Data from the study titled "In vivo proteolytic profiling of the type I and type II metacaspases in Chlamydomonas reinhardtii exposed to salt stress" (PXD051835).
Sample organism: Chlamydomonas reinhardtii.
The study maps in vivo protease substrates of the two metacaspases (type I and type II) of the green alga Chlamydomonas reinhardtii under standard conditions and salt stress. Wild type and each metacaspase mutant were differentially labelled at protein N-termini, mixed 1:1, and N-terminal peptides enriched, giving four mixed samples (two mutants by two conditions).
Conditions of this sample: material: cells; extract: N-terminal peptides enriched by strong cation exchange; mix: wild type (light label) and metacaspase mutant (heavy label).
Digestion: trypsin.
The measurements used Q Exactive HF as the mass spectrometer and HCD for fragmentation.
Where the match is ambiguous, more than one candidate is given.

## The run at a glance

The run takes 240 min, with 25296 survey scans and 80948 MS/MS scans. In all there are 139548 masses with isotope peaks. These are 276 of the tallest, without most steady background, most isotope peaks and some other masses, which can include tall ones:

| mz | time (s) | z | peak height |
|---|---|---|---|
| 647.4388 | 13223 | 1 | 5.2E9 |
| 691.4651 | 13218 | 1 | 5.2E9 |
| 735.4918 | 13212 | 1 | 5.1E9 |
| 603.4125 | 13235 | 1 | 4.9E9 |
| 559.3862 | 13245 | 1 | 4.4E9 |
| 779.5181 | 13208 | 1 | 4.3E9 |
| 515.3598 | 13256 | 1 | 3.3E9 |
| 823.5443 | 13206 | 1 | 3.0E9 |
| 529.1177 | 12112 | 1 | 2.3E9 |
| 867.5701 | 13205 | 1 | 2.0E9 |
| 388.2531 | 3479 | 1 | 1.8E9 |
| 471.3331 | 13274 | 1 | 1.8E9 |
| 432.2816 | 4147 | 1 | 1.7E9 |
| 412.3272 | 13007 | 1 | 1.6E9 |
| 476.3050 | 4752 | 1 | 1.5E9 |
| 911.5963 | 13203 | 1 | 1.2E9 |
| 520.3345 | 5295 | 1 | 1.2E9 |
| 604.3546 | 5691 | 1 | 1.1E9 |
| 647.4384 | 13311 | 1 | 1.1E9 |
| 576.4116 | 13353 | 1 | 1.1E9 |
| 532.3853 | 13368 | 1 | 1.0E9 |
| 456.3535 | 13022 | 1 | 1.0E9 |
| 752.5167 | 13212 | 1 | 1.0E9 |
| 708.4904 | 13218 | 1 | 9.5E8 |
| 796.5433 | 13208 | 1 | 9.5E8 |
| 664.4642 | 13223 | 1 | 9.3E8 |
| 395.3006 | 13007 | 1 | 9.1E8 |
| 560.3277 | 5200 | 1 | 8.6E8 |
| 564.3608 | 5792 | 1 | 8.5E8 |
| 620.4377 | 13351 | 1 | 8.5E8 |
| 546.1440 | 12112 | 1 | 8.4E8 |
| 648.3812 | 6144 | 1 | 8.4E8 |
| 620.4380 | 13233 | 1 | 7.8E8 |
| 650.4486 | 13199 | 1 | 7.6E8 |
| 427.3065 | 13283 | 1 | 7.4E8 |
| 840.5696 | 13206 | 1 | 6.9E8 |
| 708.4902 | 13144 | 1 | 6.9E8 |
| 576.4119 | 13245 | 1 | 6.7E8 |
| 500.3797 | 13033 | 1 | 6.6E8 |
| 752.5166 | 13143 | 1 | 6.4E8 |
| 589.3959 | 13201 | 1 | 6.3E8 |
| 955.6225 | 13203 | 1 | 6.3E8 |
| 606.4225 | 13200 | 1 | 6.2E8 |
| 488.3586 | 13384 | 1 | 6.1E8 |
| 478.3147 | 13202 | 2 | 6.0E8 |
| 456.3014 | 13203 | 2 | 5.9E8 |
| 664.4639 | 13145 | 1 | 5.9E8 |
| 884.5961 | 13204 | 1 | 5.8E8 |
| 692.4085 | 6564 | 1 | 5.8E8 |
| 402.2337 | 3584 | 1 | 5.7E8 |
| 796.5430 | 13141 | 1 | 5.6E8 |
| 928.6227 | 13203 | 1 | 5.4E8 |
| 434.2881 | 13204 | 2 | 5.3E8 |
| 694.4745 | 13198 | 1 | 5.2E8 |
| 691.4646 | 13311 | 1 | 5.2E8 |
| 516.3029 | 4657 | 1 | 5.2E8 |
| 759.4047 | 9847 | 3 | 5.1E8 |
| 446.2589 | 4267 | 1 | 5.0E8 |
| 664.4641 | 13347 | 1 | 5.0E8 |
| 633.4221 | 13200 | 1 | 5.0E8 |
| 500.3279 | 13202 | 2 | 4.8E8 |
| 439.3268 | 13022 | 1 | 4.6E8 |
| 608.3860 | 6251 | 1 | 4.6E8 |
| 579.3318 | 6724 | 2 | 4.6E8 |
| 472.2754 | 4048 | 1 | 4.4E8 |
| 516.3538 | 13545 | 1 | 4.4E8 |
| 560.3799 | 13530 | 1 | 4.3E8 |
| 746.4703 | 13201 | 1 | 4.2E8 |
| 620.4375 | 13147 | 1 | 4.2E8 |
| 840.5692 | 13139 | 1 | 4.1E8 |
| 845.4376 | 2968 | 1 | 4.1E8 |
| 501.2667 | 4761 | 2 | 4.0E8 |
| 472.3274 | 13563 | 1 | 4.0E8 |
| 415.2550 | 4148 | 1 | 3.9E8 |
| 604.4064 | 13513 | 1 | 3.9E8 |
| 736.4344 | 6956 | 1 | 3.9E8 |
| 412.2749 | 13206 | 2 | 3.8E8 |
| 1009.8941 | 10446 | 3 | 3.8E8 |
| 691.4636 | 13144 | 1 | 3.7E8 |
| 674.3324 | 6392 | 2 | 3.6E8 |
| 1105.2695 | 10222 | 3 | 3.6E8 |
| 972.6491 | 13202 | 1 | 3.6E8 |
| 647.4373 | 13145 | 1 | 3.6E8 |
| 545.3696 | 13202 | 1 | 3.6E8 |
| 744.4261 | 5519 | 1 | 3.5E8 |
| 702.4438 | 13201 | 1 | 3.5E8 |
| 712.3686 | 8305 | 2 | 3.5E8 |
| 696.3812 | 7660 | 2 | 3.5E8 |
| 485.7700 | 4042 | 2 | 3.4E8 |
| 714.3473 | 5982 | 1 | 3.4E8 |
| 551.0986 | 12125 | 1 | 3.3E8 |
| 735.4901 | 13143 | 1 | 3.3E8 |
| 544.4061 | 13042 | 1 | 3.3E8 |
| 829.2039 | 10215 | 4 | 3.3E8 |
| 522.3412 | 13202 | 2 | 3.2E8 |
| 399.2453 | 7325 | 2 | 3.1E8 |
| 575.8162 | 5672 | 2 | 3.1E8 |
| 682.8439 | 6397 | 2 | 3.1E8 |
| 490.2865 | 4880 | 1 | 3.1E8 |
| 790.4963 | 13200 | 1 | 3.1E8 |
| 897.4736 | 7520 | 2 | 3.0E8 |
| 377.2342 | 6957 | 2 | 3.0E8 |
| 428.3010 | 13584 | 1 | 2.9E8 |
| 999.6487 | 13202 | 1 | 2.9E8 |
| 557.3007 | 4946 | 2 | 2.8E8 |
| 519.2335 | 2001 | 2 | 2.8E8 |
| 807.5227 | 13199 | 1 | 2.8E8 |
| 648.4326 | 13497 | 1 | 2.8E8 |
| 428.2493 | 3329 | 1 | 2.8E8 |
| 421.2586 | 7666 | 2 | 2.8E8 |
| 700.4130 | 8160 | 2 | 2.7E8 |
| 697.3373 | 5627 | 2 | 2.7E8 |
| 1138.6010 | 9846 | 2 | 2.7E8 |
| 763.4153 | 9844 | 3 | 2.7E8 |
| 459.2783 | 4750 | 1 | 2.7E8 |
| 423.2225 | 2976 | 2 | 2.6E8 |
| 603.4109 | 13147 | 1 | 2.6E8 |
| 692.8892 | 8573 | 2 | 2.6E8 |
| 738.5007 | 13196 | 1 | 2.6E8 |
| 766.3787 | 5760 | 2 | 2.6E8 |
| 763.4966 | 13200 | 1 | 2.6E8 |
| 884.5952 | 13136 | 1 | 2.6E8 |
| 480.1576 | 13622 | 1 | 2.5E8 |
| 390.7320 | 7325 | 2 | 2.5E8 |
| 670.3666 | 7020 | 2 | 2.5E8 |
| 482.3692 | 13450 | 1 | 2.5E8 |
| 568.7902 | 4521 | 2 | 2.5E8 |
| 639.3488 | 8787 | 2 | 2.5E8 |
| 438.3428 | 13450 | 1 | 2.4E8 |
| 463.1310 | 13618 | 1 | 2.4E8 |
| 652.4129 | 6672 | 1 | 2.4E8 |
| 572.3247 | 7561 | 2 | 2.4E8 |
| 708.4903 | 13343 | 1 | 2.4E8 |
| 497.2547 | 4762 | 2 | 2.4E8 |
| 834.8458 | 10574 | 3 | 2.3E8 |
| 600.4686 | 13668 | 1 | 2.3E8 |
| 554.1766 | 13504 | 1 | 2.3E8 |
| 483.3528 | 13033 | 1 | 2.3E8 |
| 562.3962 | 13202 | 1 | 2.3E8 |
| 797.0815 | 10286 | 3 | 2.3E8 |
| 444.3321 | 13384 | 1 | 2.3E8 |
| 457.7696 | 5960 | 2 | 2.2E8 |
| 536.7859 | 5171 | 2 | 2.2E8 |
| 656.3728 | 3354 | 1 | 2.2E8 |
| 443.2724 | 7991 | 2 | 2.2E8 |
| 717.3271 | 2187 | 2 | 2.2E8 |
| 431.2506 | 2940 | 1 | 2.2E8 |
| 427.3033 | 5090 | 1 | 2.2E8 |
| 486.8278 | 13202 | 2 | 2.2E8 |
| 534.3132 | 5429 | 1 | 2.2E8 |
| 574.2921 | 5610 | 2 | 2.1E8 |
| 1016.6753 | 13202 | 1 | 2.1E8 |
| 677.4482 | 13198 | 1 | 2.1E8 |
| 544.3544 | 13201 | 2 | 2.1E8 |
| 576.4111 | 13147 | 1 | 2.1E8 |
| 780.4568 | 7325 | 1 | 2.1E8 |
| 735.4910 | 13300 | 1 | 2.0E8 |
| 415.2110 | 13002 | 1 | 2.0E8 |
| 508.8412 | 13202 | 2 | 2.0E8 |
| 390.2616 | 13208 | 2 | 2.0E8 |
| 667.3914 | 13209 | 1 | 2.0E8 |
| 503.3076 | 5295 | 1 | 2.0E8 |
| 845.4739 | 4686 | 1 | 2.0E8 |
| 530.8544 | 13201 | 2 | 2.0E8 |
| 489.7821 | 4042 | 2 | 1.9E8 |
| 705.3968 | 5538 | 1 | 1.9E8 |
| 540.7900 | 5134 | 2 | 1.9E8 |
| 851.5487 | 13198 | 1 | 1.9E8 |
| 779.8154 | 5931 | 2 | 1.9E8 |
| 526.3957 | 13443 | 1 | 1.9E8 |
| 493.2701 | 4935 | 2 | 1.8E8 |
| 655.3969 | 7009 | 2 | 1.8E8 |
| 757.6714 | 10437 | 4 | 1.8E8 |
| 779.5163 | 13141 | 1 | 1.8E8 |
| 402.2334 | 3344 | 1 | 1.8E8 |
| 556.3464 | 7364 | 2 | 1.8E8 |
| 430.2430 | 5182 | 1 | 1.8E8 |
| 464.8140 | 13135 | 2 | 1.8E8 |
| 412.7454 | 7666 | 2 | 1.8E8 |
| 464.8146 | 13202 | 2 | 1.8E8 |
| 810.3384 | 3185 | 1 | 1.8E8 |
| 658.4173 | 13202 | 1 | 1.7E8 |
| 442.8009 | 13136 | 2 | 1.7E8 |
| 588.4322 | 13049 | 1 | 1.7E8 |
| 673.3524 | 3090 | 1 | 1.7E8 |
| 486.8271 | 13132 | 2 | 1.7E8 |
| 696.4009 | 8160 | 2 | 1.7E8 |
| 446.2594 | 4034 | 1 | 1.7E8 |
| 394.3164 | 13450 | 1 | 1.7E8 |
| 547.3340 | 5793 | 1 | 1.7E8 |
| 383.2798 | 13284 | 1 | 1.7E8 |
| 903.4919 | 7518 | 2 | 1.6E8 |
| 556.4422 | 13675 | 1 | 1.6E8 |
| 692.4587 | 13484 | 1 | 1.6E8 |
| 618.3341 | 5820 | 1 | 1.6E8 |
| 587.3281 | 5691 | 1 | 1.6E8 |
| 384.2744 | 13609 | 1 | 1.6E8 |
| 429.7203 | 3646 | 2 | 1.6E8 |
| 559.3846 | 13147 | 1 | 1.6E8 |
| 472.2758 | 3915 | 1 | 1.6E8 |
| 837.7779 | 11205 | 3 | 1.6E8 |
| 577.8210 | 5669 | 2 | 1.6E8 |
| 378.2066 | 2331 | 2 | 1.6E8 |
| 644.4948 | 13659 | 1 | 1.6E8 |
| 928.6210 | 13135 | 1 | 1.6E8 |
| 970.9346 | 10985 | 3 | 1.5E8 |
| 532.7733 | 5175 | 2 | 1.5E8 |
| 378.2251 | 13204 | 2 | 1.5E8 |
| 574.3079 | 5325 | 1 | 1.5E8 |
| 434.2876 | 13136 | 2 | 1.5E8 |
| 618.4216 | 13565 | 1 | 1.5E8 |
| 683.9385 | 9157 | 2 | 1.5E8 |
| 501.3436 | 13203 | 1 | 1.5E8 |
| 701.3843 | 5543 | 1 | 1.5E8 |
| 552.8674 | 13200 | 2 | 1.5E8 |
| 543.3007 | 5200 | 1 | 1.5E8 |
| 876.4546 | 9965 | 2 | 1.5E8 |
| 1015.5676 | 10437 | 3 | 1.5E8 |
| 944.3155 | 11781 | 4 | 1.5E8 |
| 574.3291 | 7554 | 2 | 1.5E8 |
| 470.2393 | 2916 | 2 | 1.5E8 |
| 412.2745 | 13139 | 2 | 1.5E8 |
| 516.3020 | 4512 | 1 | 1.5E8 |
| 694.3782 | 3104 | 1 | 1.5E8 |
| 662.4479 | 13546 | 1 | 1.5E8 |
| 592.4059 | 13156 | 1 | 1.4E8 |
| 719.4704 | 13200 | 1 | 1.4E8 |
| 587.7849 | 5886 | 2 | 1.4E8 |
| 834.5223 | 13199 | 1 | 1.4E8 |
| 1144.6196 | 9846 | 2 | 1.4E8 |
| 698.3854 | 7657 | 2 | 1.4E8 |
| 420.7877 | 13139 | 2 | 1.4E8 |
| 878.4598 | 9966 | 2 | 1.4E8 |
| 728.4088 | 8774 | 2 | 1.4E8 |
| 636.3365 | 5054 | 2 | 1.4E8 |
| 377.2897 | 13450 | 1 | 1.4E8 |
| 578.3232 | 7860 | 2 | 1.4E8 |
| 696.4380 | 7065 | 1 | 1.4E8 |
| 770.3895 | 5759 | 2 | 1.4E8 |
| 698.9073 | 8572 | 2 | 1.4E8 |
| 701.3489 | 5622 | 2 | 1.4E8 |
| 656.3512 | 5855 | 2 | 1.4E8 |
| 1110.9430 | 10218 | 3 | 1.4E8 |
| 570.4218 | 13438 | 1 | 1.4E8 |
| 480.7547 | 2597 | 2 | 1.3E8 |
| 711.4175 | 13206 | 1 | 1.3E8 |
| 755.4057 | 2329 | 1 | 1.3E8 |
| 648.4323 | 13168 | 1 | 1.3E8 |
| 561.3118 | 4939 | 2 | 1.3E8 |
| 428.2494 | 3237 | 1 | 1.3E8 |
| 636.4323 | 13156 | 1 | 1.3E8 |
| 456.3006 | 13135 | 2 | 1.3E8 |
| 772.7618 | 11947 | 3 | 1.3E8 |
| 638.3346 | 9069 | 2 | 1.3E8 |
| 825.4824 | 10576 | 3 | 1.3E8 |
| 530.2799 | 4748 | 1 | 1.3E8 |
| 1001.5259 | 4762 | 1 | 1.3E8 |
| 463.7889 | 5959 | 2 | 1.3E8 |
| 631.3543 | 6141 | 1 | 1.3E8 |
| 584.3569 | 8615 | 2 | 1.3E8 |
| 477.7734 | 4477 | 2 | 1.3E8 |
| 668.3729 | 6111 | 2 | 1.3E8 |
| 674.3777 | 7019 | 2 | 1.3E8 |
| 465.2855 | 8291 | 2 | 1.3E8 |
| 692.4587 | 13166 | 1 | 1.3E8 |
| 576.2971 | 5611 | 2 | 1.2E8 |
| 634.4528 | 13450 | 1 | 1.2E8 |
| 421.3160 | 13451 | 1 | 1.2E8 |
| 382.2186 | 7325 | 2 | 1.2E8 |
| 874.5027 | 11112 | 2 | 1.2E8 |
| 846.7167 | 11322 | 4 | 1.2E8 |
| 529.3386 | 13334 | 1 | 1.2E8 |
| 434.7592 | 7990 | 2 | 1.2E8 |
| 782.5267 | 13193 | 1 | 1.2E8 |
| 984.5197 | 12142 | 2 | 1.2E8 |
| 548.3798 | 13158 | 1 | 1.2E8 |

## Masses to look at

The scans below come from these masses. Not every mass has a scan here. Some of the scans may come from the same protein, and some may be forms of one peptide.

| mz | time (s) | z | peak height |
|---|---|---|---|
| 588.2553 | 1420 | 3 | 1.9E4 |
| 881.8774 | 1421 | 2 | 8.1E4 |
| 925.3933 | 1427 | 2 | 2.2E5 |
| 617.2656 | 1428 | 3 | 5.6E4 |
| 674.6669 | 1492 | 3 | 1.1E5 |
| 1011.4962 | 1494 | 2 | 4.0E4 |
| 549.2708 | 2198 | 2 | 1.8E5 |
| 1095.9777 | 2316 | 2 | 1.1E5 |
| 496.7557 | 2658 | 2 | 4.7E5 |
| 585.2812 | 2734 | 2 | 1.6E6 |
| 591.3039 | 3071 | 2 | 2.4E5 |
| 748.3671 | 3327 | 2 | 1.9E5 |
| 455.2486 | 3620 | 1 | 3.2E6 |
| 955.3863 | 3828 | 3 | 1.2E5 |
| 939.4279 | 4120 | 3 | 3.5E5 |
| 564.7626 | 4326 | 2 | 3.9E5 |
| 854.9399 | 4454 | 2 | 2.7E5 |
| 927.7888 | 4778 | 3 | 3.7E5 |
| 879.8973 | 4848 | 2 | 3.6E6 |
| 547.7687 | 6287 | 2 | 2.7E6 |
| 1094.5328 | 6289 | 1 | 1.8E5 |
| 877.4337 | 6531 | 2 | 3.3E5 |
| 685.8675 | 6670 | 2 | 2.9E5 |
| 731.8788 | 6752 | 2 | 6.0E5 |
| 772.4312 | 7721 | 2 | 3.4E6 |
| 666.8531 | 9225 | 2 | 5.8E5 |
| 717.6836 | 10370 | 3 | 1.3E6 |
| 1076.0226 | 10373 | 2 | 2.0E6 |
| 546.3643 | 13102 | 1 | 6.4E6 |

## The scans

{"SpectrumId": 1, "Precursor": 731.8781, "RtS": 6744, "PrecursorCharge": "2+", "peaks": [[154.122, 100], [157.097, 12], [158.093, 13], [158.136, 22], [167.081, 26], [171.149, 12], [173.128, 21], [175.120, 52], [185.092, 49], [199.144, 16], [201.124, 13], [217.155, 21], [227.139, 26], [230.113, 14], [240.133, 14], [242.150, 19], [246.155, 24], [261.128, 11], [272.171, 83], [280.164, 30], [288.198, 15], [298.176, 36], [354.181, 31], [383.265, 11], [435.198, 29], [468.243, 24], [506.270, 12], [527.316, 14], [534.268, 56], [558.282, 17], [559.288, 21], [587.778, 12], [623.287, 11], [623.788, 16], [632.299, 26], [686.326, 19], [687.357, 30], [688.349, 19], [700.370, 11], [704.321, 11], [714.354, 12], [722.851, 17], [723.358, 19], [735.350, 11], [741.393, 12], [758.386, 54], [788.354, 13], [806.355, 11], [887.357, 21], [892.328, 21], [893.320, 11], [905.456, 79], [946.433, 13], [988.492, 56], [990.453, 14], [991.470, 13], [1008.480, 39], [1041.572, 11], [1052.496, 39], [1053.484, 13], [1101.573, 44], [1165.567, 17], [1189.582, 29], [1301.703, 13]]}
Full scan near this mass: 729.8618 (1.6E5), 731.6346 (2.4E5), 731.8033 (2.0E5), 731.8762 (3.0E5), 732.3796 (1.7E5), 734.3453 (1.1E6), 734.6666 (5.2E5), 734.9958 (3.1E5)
Possible sequences:
  PSILM[+15.9949]FAQQQQR (prob. 99%)
Protein: Mg-protoporphyrin IX chelatase (CHLRE_05g242000v5, A8I531)
Matched peaks:
175.120: y1
559.288: y4
687.357: y5
758.386: y6
905.456: y7
1052.496: y8
1165.567: y9
185.092: b2
298.176: b3
158.093: y1-NH3
988.492: y8-CH4SO
1101.573: y9-CH4SO
167.081: b2-H2O
280.164: b3-H2O
157.097: a2
723.358: precursor-NH3²⁺

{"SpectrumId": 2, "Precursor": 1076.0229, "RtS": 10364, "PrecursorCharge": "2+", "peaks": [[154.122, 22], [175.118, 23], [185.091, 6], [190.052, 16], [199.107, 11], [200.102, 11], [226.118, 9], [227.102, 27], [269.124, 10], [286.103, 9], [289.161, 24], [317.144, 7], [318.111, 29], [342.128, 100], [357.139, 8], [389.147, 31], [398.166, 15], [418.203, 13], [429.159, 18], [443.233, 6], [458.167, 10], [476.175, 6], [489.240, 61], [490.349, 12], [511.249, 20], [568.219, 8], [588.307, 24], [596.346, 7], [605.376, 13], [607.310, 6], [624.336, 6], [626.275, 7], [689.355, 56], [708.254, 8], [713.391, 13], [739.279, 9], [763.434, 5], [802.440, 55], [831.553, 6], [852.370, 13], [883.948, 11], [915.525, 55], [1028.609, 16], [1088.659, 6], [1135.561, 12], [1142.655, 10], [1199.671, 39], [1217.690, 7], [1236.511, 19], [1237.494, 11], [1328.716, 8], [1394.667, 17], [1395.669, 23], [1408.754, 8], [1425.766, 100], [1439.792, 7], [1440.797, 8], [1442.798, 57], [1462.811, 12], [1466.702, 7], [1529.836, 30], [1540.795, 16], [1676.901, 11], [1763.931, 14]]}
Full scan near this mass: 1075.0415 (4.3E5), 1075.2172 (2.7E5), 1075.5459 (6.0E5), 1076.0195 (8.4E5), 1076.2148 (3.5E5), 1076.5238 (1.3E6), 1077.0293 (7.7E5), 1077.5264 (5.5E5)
Possible sequences:
  [-17.0265]-QWSPEDPEGNIILTVAENR (prob. 99%)
Protein: Aminotransferase class I/classII large domain-containing protein (CHLRE_06g306400v5, A0A2K3DRG3)
Matched peaks:
175.118: y1
289.161: y2
418.203: y3
489.240: y4
588.307: y5
689.355: y6
802.440: y7
915.525: y8
1028.609: y9
1142.655: y10
1199.671: y11
1328.716: y12
1425.766: y13
713.391: y13²⁺
1540.795: y14
883.948: y16²⁺
1236.511: b11
708.254: b6-H2O
185.091: int SP
199.107: int PE-CO
227.102: int PE
342.128: int PED
398.166: int PEGN
429.159: int SPED
511.249: int PEGNI
568.219: int PEDPE
624.336: int PEGNII

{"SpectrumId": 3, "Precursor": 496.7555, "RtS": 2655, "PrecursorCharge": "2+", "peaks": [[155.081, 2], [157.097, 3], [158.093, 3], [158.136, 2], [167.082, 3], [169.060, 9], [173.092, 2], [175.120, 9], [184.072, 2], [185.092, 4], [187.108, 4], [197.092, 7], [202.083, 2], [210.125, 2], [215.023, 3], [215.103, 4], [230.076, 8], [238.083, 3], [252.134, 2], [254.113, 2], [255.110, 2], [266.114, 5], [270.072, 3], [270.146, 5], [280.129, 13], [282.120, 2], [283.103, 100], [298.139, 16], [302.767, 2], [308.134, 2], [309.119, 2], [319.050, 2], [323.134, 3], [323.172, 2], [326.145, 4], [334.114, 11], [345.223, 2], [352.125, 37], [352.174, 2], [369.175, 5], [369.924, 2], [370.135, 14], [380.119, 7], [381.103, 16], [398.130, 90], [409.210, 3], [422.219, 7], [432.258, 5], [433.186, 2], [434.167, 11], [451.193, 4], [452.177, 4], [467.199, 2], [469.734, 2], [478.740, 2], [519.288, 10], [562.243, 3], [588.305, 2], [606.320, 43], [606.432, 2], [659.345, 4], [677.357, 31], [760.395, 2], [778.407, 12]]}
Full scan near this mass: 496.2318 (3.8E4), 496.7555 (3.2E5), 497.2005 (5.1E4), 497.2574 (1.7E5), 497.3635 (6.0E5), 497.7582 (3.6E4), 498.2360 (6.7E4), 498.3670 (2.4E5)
Possible sequences:
  [+42.0106]-ATTASSSGLR (prob. 99%)
Protein: Uncharacterized protein (CHLRE_14g619250v5, A8HP09)
Matched peaks:
175.120: y1
345.223: y3
432.258: y4
519.288: y5
606.320: y6
677.357: y7
778.407: y8
215.103: b2
158.093: y1-NH3
588.305: y6-H2O
659.345: y7-H2O
760.395: y8-H2O
197.092: b2-H2O
298.139: b3-H2O
369.175: b4-H2O
187.108: a2

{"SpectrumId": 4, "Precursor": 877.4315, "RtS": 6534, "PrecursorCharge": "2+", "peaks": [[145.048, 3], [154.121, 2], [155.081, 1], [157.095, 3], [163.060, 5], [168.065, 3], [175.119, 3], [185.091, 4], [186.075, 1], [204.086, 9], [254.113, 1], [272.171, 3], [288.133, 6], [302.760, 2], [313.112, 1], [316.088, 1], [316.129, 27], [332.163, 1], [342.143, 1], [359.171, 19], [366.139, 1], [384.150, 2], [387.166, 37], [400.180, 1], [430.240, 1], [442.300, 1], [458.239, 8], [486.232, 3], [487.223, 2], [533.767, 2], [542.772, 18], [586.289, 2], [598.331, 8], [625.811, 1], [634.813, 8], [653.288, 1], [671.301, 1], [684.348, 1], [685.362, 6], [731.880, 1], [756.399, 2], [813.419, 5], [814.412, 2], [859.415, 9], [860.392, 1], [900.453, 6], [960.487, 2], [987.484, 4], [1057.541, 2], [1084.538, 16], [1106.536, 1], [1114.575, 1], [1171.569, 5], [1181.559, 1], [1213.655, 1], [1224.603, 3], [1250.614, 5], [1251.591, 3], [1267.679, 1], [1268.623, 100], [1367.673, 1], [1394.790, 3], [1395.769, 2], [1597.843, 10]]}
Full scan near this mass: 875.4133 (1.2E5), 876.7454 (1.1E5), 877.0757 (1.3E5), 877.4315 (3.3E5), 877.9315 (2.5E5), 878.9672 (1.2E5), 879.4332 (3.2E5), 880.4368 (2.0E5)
Possible sequences:
  [-17.0265]-QGFAVPSPSSGASPAGTPR (prob. 99%)
Protein: Probable ubiquitin carboxyl-terminal hydrolase MINDY-4 (CHLRE_06g286600v5, A0A2K3DQ08)
Matched peaks:
175.119: y1
272.171: y2
430.240: y4
598.331: y6
685.362: y7
756.399: y8
813.419: y9
900.453: y10
987.484: y11
1084.538: y12
542.772: y12²⁺
1171.569: y13
586.289: y13²⁺
1268.623: y14
634.813: y14²⁺
684.348: y15²⁺
316.129: b3
387.166: b4
486.232: b5
533.767: y12-H2O²⁺
1250.614: y14-H2O
1251.591: y14-NH3
625.811: y14-H2O²⁺
653.288: b7-NH3
288.133: a3
359.171: a4
458.239: a5
157.095: int PS-CO
185.091: int PS
400.180: int PSSGA

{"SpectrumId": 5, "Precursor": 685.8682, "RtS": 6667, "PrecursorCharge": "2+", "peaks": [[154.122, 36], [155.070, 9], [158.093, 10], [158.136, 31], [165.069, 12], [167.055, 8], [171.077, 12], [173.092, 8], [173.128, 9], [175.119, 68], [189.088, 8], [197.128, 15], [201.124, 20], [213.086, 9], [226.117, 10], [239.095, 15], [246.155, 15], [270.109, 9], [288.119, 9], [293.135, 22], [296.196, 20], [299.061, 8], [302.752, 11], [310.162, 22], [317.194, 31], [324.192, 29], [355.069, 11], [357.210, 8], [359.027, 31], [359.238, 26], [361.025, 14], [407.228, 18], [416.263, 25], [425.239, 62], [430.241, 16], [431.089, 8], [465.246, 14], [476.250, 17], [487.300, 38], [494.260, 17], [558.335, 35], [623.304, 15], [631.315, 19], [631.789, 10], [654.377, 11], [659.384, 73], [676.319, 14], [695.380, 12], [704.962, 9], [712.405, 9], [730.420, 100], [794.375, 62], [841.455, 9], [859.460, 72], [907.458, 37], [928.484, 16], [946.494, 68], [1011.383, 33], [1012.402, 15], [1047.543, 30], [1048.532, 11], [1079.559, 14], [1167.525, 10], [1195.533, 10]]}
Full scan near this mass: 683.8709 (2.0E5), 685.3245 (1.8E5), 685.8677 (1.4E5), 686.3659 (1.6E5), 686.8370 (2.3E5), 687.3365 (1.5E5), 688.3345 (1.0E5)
Possible sequences:
  [-17.0265]-QLVTSEATAAVAAR (prob. 99%)
Protein: Kinesin motor domain-containing protein (CHLRE_10g463026v5, A0A2K3DC11)
Matched peaks:
175.119: y1
246.155: y2
317.194: y3
416.263: y4
487.300: y5
558.335: y6
659.384: y7
730.420: y8
859.460: y9
946.494: y10
1047.543: y11
324.192: b3
425.239: b4
158.093: y1-NH3
712.405: y8-H2O
841.455: y9-H2O
928.484: y10-H2O
407.228: b4-H2O
494.260: b5-H2O
623.304: b6-H2O
197.128: a2
296.196: a3
171.077: int TS-H2O
173.092: int AT
173.128: int VT-CO
189.088: int TS
201.124: int VT
270.109: int SEA-H2O
288.119: int SEA

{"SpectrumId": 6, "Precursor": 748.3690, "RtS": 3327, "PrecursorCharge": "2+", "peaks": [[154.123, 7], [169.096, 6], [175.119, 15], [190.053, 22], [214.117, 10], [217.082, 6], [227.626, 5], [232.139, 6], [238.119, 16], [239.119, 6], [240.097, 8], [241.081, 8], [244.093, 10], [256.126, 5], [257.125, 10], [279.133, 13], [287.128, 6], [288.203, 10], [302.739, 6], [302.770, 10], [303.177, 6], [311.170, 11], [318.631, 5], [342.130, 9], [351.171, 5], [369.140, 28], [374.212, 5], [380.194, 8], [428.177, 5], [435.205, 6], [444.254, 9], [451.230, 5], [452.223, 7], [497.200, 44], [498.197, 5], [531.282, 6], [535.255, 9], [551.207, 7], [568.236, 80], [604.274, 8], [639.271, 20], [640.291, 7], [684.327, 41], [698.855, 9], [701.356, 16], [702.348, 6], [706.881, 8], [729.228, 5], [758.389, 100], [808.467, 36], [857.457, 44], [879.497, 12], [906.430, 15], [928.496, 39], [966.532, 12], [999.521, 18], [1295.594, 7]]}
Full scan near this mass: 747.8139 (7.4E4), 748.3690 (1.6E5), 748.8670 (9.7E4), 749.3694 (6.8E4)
Possible sequences:
  [-17.0265]-QEQQAAVGGGAAAAAGR (prob. 99%)
Protein: RBR-type E3 ubiquitin transferase (CHLRE_05g238374v5, A0A2K3DT04)
Matched peaks:
175.119: y1
232.139: y2
303.177: y3
374.212: y4
758.389: y10
857.457: y11
928.496: y12
999.521: y13
241.081: b2
369.140: b3
497.200: b4
568.236: b5
639.271: b6
684.327: y16-NH3²⁺
551.207: b5-NH3
214.117: int VGG
257.125: int QQ

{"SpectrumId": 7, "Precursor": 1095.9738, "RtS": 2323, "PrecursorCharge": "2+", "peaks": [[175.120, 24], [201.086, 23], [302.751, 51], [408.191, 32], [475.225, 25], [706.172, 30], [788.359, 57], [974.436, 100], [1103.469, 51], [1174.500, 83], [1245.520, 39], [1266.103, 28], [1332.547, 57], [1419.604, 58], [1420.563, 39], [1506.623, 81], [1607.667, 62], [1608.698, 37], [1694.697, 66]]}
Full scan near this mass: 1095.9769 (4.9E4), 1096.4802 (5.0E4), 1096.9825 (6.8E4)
Possible sequences:
  AEAGPASTSSSAAEGEGAGGAGGGER (prob. 90%)
Protein: Mitochondrial ribonuclease P catalytic subunit (CHLRE_13g563850v5, A0A2K3CZ39)
Matched peaks:
175.120: y1
475.225: y5
788.359: y10
974.436: y12
1103.469: y13
1174.500: y14
1419.604: y17
1506.623: y18
1607.667: y19
1694.697: y20
201.086: b2
408.191: b5-H2O

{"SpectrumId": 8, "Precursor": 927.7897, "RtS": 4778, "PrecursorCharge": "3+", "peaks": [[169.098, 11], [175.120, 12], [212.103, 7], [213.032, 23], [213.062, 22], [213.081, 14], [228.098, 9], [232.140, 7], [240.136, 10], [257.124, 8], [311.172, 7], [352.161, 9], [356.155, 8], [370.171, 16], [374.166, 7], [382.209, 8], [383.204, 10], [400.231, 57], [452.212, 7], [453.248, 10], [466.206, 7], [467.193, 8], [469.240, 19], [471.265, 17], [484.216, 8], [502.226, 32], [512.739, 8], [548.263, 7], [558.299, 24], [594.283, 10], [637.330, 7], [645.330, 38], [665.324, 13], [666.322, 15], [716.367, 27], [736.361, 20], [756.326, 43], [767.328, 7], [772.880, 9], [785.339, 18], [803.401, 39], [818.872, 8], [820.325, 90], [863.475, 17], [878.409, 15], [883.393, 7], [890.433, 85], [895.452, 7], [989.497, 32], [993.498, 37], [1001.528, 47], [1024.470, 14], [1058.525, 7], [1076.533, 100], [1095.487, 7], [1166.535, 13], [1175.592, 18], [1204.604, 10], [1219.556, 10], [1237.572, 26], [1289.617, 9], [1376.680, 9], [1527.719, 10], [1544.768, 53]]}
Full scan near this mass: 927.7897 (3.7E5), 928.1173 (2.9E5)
Possible sequences:
  GSTQQPDAPAAAAAPASNVSVSSASSAPAGR (prob. 99%)
Protein: Uncharacterized protein (CHLRE_06g254500v5, A0A2K3DM99)
Matched peaks:
175.120: y1
232.140: y2
400.231: y4
471.265: y5
558.299: y6
645.330: y7
716.367: y8
803.401: y9
890.433: y10
989.497: y11
1076.533: y12
1175.592: y13
1376.680: y15
1544.768: y17
772.880: y17²⁺
1204.604: y27²⁺
374.166: b4
502.226: b5
785.339: b8
1024.470: b11
1166.535: b13
1237.572: b14
383.204: y4-NH3
1058.525: y12-H2O
1527.719: y17-NH3
228.098: b3-H2O
356.155: b4-H2O
484.216: b5-H2O
767.328: b8-H2O
1219.556: b14-H2O
169.098: int AP
240.136: int APA
257.124: int QQ
311.172: int APAA
370.171: int PASN
382.209: int PAAAA
452.212: int PDAPA
453.248: int PAAAAA
469.240: int PASNV

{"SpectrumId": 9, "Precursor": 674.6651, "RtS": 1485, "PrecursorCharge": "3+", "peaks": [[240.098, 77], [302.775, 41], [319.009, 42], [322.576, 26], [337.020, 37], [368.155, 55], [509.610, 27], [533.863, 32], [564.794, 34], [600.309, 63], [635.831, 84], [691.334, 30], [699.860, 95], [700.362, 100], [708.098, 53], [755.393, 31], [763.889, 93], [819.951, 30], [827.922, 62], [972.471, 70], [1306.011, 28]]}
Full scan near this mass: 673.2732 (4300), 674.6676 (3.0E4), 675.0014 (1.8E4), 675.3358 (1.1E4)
Possible sequences:
  [-17.0265]-QQQQQQAARPQTSQQGAR (prob. 90%)
Protein: non-specific serine/threonine protein kinase (CHLRE_10g443300v5, Q6UPR1)
Matched peaks:
564.794: y10²⁺
600.309: y11²⁺
635.831: y12²⁺
699.860: y13²⁺
763.889: y14²⁺
827.922: y15²⁺
240.098: b2
368.155: b3
700.362: y13²⁺ M+1

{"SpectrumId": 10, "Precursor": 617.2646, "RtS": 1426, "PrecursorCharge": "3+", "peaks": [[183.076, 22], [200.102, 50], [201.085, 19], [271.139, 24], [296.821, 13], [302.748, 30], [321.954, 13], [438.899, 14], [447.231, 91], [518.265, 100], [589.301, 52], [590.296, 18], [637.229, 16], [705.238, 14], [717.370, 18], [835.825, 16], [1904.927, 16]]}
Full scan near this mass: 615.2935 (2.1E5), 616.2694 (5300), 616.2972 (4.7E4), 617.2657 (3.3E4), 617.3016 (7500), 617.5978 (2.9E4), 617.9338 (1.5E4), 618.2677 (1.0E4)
Possible sequences:
  AQAEEDESGSEQAAGAGRS (prob. 90%)
Protein: J domain-containing protein (CHLRE_06g260350v5, A0A2K3DMQ4)
Matched peaks:
447.231: y5
518.265: y6
589.301: y7
717.370: y8
200.102: b2
271.139: b3
183.076: b2-NH3
201.085: int AE

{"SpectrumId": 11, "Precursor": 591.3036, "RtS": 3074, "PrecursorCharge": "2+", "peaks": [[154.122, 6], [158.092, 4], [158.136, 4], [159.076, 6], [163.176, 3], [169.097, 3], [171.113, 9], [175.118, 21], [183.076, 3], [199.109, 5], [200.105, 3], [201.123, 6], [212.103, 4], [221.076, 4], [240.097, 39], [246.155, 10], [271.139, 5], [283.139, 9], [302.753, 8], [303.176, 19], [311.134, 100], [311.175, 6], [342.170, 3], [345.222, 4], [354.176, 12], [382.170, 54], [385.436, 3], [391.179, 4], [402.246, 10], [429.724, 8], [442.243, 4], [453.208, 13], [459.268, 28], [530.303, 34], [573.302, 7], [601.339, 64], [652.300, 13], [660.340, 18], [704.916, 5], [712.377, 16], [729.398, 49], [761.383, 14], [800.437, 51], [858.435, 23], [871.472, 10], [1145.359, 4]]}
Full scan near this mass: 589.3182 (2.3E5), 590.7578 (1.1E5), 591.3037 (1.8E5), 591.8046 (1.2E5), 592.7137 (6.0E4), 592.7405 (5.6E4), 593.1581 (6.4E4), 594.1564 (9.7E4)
Possible sequences:
  [-17.0265]-QQAAAQAAGVGAR (prob. 99%)
Protein: RBR-type E3 ubiquitin transferase (CHLRE_05g238374v5, A0A2K3DT04)
Matched peaks:
175.118: y1
246.155: y2
303.176: y3
402.246: y4
459.268: y5
530.303: y6
601.339: y7
729.398: y8
800.437: y9
871.472: y10
240.097: b2
311.134: b3
382.170: b4
453.208: b5
652.300: b7
158.092: y1-NH3
442.243: y5-NH3
712.377: y8-NH3
212.103: a2
283.139: a3
354.176: a4
271.139: int QAA

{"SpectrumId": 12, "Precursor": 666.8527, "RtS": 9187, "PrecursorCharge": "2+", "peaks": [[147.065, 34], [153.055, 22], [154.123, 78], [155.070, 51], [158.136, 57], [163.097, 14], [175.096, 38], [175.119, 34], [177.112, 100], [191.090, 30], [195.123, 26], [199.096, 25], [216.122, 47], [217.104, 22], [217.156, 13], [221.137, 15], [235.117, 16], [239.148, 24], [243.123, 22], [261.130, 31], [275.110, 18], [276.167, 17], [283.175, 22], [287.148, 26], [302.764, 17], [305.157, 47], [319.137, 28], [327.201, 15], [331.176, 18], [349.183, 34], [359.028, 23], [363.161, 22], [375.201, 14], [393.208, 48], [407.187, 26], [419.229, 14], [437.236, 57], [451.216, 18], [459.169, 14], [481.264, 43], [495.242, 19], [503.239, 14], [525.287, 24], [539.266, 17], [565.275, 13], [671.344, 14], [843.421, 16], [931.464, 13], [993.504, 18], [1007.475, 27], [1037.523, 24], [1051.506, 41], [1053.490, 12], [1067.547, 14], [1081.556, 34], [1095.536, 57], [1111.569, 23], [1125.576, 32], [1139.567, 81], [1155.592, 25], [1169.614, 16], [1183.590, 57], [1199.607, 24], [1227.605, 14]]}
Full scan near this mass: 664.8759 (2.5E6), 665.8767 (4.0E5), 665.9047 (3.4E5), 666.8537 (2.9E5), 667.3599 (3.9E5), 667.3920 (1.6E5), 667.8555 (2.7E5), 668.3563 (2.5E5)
Possible sequences: not identified

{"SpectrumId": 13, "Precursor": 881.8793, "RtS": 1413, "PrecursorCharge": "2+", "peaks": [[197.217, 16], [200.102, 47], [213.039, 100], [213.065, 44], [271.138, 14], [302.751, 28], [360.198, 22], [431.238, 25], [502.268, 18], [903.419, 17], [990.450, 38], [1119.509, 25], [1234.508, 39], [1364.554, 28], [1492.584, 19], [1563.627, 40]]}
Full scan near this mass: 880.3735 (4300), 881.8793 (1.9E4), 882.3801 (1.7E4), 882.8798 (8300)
Against scan 10, the neutral mass is about 87.03 Da lighter. Shared peaks include that scan's b2 and b3. Moved by the same mass: that scan's y5 to 360.198 (y4 here), y6 to 431.238 (y5 here), y7 to 502.268 (y6 here).
Possible sequences:
  AQAEEDESGSEQAAGAGR (prob. 99%)
Protein: J domain-containing protein (CHLRE_06g260350v5, A0A2K3DMQ4)
Matched peaks:
360.198: y4
431.238: y5
502.268: y6
903.419: y10
990.450: y11
1119.509: y12
1234.508: y13
1492.584: y15
1563.627: y16
200.102: b2
271.138: b3

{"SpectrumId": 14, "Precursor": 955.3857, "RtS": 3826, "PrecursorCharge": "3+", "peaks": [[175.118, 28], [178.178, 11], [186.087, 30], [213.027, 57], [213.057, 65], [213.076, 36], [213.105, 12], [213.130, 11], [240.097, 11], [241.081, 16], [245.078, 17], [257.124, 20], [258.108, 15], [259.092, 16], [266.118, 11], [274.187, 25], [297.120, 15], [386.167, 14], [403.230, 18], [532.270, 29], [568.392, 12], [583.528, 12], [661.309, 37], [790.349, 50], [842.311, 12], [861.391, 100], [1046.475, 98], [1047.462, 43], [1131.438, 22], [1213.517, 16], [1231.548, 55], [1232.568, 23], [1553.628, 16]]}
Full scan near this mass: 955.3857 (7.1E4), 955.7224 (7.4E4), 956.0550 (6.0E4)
Possible sequences:
  AGQEEESEDGVEDEEGQGQAEEEEVR (prob. 90%)
Protein: Uncharacterized protein (CHLRE_07g347500v5, A0A2K3DL37)
Matched peaks:
175.118: y1
274.187: y2
403.230: y3
532.270: y4
661.309: y5
790.349: y6
861.391: y7
1046.475: y9
1231.548: y11
257.124: b3
386.167: b4
1131.438: b11
240.097: b3-NH3
842.311: b8-H2O
186.087: int GQ
241.081: int EE-H2O
245.078: int ED
258.108: int QE
259.092: int EE

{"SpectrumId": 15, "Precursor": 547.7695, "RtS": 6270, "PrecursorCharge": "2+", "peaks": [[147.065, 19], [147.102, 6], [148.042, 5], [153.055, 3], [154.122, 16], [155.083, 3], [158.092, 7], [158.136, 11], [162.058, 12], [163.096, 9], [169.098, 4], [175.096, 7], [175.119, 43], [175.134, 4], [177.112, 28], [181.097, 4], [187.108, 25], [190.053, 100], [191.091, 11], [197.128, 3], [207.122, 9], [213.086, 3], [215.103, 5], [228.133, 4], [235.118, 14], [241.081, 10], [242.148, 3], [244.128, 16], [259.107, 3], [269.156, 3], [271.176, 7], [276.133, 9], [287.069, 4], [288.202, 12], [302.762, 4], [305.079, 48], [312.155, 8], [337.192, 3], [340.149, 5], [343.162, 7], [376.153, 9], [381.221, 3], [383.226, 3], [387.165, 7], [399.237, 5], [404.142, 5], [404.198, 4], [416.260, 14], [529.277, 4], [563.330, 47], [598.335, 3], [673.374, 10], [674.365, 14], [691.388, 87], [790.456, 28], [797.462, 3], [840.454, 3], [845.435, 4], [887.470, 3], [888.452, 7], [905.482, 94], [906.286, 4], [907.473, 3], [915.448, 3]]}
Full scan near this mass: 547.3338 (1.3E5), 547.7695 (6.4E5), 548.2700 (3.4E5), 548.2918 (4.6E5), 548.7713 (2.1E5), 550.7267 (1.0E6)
Possible sequences:
  [+42.0106]-M[+15.9949]DVQFQIR (prob. 99%)
Protein: RNA-polymerase II-associated protein 3-like C-terminal domain-containing protein (CHLRE_02g084900v5, A0A2K3E0W1)
Matched peaks:
175.119: y1
288.202: y2
416.260: y3
563.330: y4
691.388: y5
790.456: y6
905.482: y7
190.053: b1
305.079: b2
158.092: y1-NH3
271.176: y2-NH3
399.237: y3-NH3
674.365: y5-NH3
887.470: y7-H2O
888.452: y7-NH3
241.081: b2-CH4SO
287.069: b2-H2O
340.149: b3-CH4SO
162.058: a1
376.153: a3
187.108: int DV-CO
215.103: int DV
228.133: int VQ
242.148: int QI
276.133: int QF
343.162: int DVQ

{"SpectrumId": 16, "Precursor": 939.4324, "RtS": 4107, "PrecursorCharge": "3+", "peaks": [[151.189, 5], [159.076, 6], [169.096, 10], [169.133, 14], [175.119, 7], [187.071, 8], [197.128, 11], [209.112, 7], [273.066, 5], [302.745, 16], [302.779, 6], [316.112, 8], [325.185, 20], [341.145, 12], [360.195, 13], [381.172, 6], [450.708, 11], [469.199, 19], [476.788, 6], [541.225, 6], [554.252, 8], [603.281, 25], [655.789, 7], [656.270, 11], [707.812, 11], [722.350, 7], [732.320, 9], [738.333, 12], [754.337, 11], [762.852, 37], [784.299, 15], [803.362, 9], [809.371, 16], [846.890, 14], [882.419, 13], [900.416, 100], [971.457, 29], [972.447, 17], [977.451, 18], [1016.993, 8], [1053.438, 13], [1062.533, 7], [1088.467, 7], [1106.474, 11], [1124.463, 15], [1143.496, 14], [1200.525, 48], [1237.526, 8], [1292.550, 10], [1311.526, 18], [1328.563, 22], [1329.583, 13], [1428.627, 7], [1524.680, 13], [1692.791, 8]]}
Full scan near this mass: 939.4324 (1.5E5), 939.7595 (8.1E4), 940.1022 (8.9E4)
Possible sequences:
  DAEPAGDQPTAAPAPVQGGDAPAEGGEGQR (prob. 99%)
Protein: Anticodon-binding domain-containing protein (CHLRE_07g351300v5, A0A2K3DLB8)
Matched peaks:
175.119: y1
360.195: y3
603.281: y6
732.320: y7
803.362: y8
900.416: y9
450.708: y9²⁺
971.457: y10
1143.496: y12
1200.525: y13
1328.563: y14
1524.680: y16
762.852: y16²⁺
1692.791: y18
846.890: y18²⁺
882.419: y19²⁺
1016.993: y22²⁺
187.071: b2
316.112: b3
541.225: b6
784.299: b8
1053.438: b11
1124.463: b12
1292.550: b14
1311.526: y14-NH3
655.789: y14-H2O²⁺
656.270: y14-NH3²⁺
754.337: y16-NH3²⁺
1106.474: b12-H2O
159.076: a2
169.096: int PA
169.133: int PV-CO
197.128: int PV
325.185: int PVQ
341.145: int DQP
469.199: int PAGDQ
554.252: int PVQGGD

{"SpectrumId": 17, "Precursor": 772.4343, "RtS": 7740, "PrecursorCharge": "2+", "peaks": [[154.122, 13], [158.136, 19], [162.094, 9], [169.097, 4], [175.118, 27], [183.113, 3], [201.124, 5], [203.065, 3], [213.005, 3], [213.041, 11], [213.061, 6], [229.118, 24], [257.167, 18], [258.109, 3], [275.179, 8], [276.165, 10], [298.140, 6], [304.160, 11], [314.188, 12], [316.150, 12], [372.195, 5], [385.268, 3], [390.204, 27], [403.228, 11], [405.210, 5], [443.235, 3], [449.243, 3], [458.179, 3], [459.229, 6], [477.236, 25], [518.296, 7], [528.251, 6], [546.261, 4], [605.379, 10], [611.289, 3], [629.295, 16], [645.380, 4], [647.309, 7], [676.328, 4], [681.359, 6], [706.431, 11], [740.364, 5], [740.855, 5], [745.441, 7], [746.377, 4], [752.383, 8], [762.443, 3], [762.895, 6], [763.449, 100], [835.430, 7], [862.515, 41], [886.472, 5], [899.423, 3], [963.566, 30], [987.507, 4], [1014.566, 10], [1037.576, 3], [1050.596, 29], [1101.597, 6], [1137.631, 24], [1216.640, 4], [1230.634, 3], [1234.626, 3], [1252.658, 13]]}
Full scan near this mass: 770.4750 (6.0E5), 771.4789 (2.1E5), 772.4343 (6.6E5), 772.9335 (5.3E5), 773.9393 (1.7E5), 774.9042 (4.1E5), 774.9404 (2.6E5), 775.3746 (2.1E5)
Possible sequences: not identified

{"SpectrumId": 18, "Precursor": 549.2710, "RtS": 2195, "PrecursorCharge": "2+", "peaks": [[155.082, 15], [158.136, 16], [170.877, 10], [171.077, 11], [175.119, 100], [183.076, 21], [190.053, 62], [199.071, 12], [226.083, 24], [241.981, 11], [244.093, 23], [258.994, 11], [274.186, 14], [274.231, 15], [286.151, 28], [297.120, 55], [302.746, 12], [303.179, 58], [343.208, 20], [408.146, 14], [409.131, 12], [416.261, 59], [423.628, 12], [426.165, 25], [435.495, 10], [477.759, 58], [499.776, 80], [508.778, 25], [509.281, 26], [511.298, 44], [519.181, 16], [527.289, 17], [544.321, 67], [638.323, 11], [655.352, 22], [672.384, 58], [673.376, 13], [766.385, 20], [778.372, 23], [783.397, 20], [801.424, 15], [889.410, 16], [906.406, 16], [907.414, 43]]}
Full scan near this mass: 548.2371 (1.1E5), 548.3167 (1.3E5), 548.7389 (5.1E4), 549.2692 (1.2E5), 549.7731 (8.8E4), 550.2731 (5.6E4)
Possible sequences:
  [-17.0265]-QANEQQLQR (prob. 99%)
Protein: RAP domain-containing protein (CHLRE_09g389541v5, A0A2K3DE07)
Matched peaks:
175.119: y1
303.179: y2
416.261: y3
544.321: y4
672.384: y5
801.424: y6
183.076: b2
297.120: b3
426.165: b4
286.151: y2-NH3
527.289: y4-NH3
655.352: y5-NH3
408.146: b4-H2O
409.131: b4-NH3
906.406: b8-NH3
155.082: a2
226.083: int NE-H2O
244.093: int NE

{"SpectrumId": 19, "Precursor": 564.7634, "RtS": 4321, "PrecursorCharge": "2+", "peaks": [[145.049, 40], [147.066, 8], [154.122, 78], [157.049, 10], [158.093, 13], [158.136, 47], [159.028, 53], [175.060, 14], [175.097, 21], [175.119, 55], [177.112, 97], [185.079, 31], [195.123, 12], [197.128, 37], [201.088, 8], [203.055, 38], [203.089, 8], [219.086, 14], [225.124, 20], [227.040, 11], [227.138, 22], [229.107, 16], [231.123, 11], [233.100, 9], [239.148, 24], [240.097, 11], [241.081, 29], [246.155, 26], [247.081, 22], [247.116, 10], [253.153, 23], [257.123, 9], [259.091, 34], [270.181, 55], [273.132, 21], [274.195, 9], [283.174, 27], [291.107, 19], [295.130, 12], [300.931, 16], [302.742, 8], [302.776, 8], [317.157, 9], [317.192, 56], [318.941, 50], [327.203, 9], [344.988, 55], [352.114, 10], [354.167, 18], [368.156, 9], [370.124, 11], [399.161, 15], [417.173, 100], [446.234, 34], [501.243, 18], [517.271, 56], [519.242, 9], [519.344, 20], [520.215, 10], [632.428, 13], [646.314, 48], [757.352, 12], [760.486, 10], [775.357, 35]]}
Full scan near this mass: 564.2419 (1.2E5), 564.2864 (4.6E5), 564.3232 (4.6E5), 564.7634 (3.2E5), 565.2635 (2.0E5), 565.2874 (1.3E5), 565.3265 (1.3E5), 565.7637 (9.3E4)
Possible sequences:
  [-17.0265]-QLEEEAEAAR (prob. 99%)
Protein: Fe2OG dioxygenase domain-containing protein (CHLRE_09g412350v5, A0A2K3DFQ9)
Matched peaks:
175.119: y1
246.155: y2
317.192: y3
446.234: y4
517.271: y5
646.314: y6
775.357: y7
225.124: b2
354.167: b3
158.093: y1-NH3
757.352: y7-H2O
197.128: a2

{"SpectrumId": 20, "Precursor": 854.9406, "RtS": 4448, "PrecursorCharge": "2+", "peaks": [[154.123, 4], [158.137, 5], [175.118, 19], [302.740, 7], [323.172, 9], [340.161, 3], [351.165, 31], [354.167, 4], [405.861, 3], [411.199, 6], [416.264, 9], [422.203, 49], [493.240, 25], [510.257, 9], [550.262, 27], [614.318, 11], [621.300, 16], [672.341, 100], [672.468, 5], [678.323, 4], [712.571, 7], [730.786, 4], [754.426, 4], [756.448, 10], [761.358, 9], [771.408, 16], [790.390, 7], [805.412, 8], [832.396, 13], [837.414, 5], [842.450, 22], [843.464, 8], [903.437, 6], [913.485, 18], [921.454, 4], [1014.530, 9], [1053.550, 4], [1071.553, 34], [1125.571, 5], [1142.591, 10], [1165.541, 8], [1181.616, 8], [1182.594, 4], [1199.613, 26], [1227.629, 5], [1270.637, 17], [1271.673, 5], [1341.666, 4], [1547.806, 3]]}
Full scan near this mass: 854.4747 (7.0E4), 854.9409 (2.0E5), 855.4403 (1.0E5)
Possible sequences:
  QPAAAAGAGTAAVPGGGAASR (prob. 99%)
Protein: C2 domain-containing protein (CHLRE_09g394695v5, A0A2K3DEH2)
Matched peaks:
175.118: y1
672.341: y8
771.408: y9
842.450: y10
913.485: y11
1014.530: y12
1071.553: y13
1142.591: y14
1199.613: y15
1270.637: y16
1341.666: y17
1053.550: y13-H2O
1125.571: y14-NH3
1181.616: y15-H2O
1182.594: y15-NH3
351.165: b4-NH3
422.203: b5-NH3
493.240: b6-NH3
550.262: b7-NH3
621.300: b8-NH3
678.323: b9-NH3
921.454: b12-NH3
340.161: int PGGGA
411.199: int PGGGAA

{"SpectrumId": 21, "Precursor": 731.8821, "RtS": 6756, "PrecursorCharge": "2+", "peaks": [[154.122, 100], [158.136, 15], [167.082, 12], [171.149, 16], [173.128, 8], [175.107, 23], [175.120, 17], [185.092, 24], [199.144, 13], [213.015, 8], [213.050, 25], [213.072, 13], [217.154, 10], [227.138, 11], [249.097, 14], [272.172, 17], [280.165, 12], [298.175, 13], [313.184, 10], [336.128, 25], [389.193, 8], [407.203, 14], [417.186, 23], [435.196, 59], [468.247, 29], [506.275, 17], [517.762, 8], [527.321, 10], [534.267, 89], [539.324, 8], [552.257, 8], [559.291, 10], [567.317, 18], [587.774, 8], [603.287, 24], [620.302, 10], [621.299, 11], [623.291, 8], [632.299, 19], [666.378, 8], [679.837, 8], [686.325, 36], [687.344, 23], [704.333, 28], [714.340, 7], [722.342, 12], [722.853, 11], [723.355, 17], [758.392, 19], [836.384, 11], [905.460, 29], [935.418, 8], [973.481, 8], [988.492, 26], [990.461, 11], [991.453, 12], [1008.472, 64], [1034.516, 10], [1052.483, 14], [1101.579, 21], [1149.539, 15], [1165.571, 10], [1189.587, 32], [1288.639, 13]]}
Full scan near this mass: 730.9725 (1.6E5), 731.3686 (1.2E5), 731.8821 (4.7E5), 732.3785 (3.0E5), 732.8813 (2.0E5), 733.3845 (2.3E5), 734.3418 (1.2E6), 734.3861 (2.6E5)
Same precursor as scan 1 and at about the same time. The peaks in common include scan 1's b3, y1, y4, y5, y6, y7, y8 and y9.
Possible sequences:
  PSILM[+15.9949]FAQQQQR (prob. 99%)
Protein: Mg-protoporphyrin IX chelatase (CHLRE_05g242000v5, A8I531)
Matched peaks:
175.120: y1
559.291: y4
687.344: y5
758.392: y6
905.460: y7
1052.483: y8
1165.571: y9
185.092: b2
298.175: b3
1288.639: b11
988.492: y8-CH4SO
1101.579: y9-CH4SO
167.082: b2-H2O
280.165: b3-H2O
723.355: precursor-NH3²⁺

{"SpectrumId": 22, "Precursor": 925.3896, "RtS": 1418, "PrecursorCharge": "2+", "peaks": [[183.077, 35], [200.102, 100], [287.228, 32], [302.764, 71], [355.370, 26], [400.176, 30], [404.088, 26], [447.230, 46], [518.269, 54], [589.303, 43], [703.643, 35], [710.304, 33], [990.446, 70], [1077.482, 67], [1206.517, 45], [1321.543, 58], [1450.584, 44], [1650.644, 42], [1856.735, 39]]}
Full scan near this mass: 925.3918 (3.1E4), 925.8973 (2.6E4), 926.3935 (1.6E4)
Same neutral mass as scan 10, in a different charge state and at about the same time. Recurring here: scan 10's b2, y5, y6 and y7.
Possible sequences:
  AQAEEDESGSEQAAGAGRS (prob. 99%)
Protein: J domain-containing protein (CHLRE_06g260350v5, A0A2K3DMQ4)
Matched peaks:
447.230: y5
518.269: y6
589.303: y7
990.446: y11
1077.482: y12
1206.517: y13
1321.543: y14
1450.584: y15
1650.644: y17
200.102: b2
400.176: b4
183.077: b2-NH3

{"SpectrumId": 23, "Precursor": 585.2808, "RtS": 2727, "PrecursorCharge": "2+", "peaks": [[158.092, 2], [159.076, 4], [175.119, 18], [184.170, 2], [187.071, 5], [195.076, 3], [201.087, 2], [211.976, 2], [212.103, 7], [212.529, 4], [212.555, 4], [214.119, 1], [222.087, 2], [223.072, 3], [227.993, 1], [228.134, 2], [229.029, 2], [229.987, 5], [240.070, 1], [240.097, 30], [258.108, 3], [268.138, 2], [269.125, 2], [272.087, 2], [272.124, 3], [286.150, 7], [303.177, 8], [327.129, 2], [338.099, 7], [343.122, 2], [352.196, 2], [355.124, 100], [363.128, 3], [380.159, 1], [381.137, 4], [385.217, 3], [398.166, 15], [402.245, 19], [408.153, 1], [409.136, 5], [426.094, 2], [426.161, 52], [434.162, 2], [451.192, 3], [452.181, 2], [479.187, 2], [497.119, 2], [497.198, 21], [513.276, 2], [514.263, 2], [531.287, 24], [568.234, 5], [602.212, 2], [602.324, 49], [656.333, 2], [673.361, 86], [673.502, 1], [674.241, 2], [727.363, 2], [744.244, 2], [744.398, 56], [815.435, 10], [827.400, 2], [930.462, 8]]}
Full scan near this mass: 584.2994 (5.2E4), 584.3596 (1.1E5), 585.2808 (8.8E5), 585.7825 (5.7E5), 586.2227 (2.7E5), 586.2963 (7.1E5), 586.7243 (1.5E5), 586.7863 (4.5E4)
Possible sequences:
  [-17.0265]-QQDAAAAEVQR (prob. 99%)
Protein: Enoyl reductase (ER) domain-containing protein (CHLRE_16g677950v5, A0A2K3CV96)
Matched peaks:
175.119: y1
303.177: y2
402.245: y3
531.287: y4
602.324: y5
673.361: y6
744.398: y7
815.435: y8
930.462: y9
240.097: b2
355.124: b3
426.161: b4
497.198: b5
568.234: b6
158.092: y1-NH3
286.150: y2-NH3
385.217: y3-NH3
513.276: y4-H2O
514.263: y4-NH3
656.333: y6-NH3
222.087: b2-H2O
223.072: b2-NH3
338.099: b3-NH3
408.153: b4-H2O
409.136: b4-NH3
479.187: b5-H2O
212.103: a2
327.129: a3
398.166: a4
159.076: int DA-CO
187.071: int DA
201.087: int AE
214.119: int AAA
228.134: int VQ
258.108: int DAA
272.124: int AAE

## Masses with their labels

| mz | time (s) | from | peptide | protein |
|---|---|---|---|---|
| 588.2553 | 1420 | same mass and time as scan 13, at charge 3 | AQAEEDESGSEQAAGAGR | J domain-containing protein (A0A2K3DMQ4) |
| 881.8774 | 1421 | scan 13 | AQAEEDESGSEQAAGAGR | J domain-containing protein (A0A2K3DMQ4) |
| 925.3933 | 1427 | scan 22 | AQAEEDESGSEQAAGAGRS | J domain-containing protein (A0A2K3DMQ4) |
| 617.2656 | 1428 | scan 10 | AQAEEDESGSEQAAGAGRS | J domain-containing protein (A0A2K3DMQ4) |
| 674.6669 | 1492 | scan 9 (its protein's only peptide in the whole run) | [-17.0265]-QQQQQQAARPQTSQQGAR | non-specific serine/threonine protein kinase (Q6UPR1) (rests on one peptide) |
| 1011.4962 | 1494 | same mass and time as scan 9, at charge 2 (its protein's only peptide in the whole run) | [-17.0265]-QQQQQQAARPQTSQQGAR | non-specific serine/threonine protein kinase (Q6UPR1) (rests on one peptide) |
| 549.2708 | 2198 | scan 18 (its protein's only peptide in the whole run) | [-17.0265]-QANEQQLQR | RAP domain-containing protein (A0A2K3DE07) (rests on one peptide) |
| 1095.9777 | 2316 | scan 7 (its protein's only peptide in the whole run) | AEAGPASTSSSAAEGEGAGGAGGGER | Mitochondrial ribonuclease P catalytic subunit (A0A2K3CZ39) (rests on one peptide) |
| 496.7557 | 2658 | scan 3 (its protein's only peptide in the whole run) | [+42.0106]-ATTASSSGLR | Uncharacterized protein (A8HP09) (rests on one peptide) |
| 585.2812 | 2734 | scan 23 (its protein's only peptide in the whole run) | [-17.0265]-QQDAAAAEVQR | Enoyl reductase (ER) domain-containing protein (A0A2K3CV96) (rests on one peptide) |
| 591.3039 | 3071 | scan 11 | [-17.0265]-QQAAAQAAGVGAR | RBR-type E3 ubiquitin transferase (A0A2K3DT04) |
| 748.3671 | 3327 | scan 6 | [-17.0265]-QEQQAAVGGGAAAAAGR | RBR-type E3 ubiquitin transferase (A0A2K3DT04) |
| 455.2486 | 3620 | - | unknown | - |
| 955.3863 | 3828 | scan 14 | AGQEEESEDGVEDEEGQGQAEEEEVR | Uncharacterized protein (A0A2K3DL37) |
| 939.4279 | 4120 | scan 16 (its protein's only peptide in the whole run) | DAEPAGDQPTAAPAPVQGGDAPAEGGEGQR | Anticodon-binding domain-containing protein (A0A2K3DLB8) (rests on one peptide) |
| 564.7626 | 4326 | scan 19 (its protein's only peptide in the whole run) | [-17.0265]-QLEEEAEAAR | Fe2OG dioxygenase domain-containing protein (A0A2K3DFQ9) (rests on one peptide) |
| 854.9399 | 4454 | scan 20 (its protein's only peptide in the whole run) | QPAAAAGAGTAAVPGGGAASR | C2 domain-containing protein (A0A2K3DEH2) (rests on one peptide) |
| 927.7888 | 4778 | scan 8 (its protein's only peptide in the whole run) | GSTQQPDAPAAAAAPASNVSVSSASSAPAGR | Uncharacterized protein (A0A2K3DM99) (rests on one peptide) |
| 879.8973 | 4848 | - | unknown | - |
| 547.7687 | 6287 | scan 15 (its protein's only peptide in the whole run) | [+42.0106]-M[+15.9949]DVQFQIR | RNA-polymerase II-associated protein 3-like C-terminal domain-containing protein (A0A2K3E0W1) (rests on one peptide) |
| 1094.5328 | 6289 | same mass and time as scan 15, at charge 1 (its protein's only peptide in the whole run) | [+42.0106]-M[+15.9949]DVQFQIR | RNA-polymerase II-associated protein 3-like C-terminal domain-containing protein (A0A2K3E0W1) (rests on one peptide) |
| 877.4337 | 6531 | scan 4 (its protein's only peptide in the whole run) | [-17.0265]-QGFAVPSPSSGASPAGTPR | Probable ubiquitin carboxyl-terminal hydrolase MINDY-4 (A0A2K3DQ08) (rests on one peptide) |
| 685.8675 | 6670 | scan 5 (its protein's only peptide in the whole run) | [-17.0265]-QLVTSEATAAVAAR | Kinesin motor domain-containing protein (A0A2K3DC11) (rests on one peptide) |
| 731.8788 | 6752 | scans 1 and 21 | PSILM[+15.9949]FAQQQQR | Mg-protoporphyrin IX chelatase (A8I531) |
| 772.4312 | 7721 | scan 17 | unknown | - |
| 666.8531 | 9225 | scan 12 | unknown | - |
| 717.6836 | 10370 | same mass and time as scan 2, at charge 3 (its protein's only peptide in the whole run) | [-17.0265]-QWSPEDPEGNIILTVAENR | Aminotransferase class I/classII large domain-containing protein (A0A2K3DRG3) (rests on one peptide) |
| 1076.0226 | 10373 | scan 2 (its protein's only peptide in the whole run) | [-17.0265]-QWSPEDPEGNIILTVAENR | Aminotransferase class I/classII large domain-containing protein (A0A2K3DRG3) (rests on one peptide) |
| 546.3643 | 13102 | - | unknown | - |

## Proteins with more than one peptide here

- Scans 6 and 11: 2 peptides of RBR-type E3 ubiquitin transferase (CHLRE_05g238374v5, A0A2K3DT04). These scans cover residues 770-786 and 1897-1909 of its 2360 residues.
- Scans 10, 13 and 22: 2 peptides of J domain-containing protein (CHLRE_06g260350v5, A0A2K3DMQ4). These scans cover residues 545-563 of its 563 residues.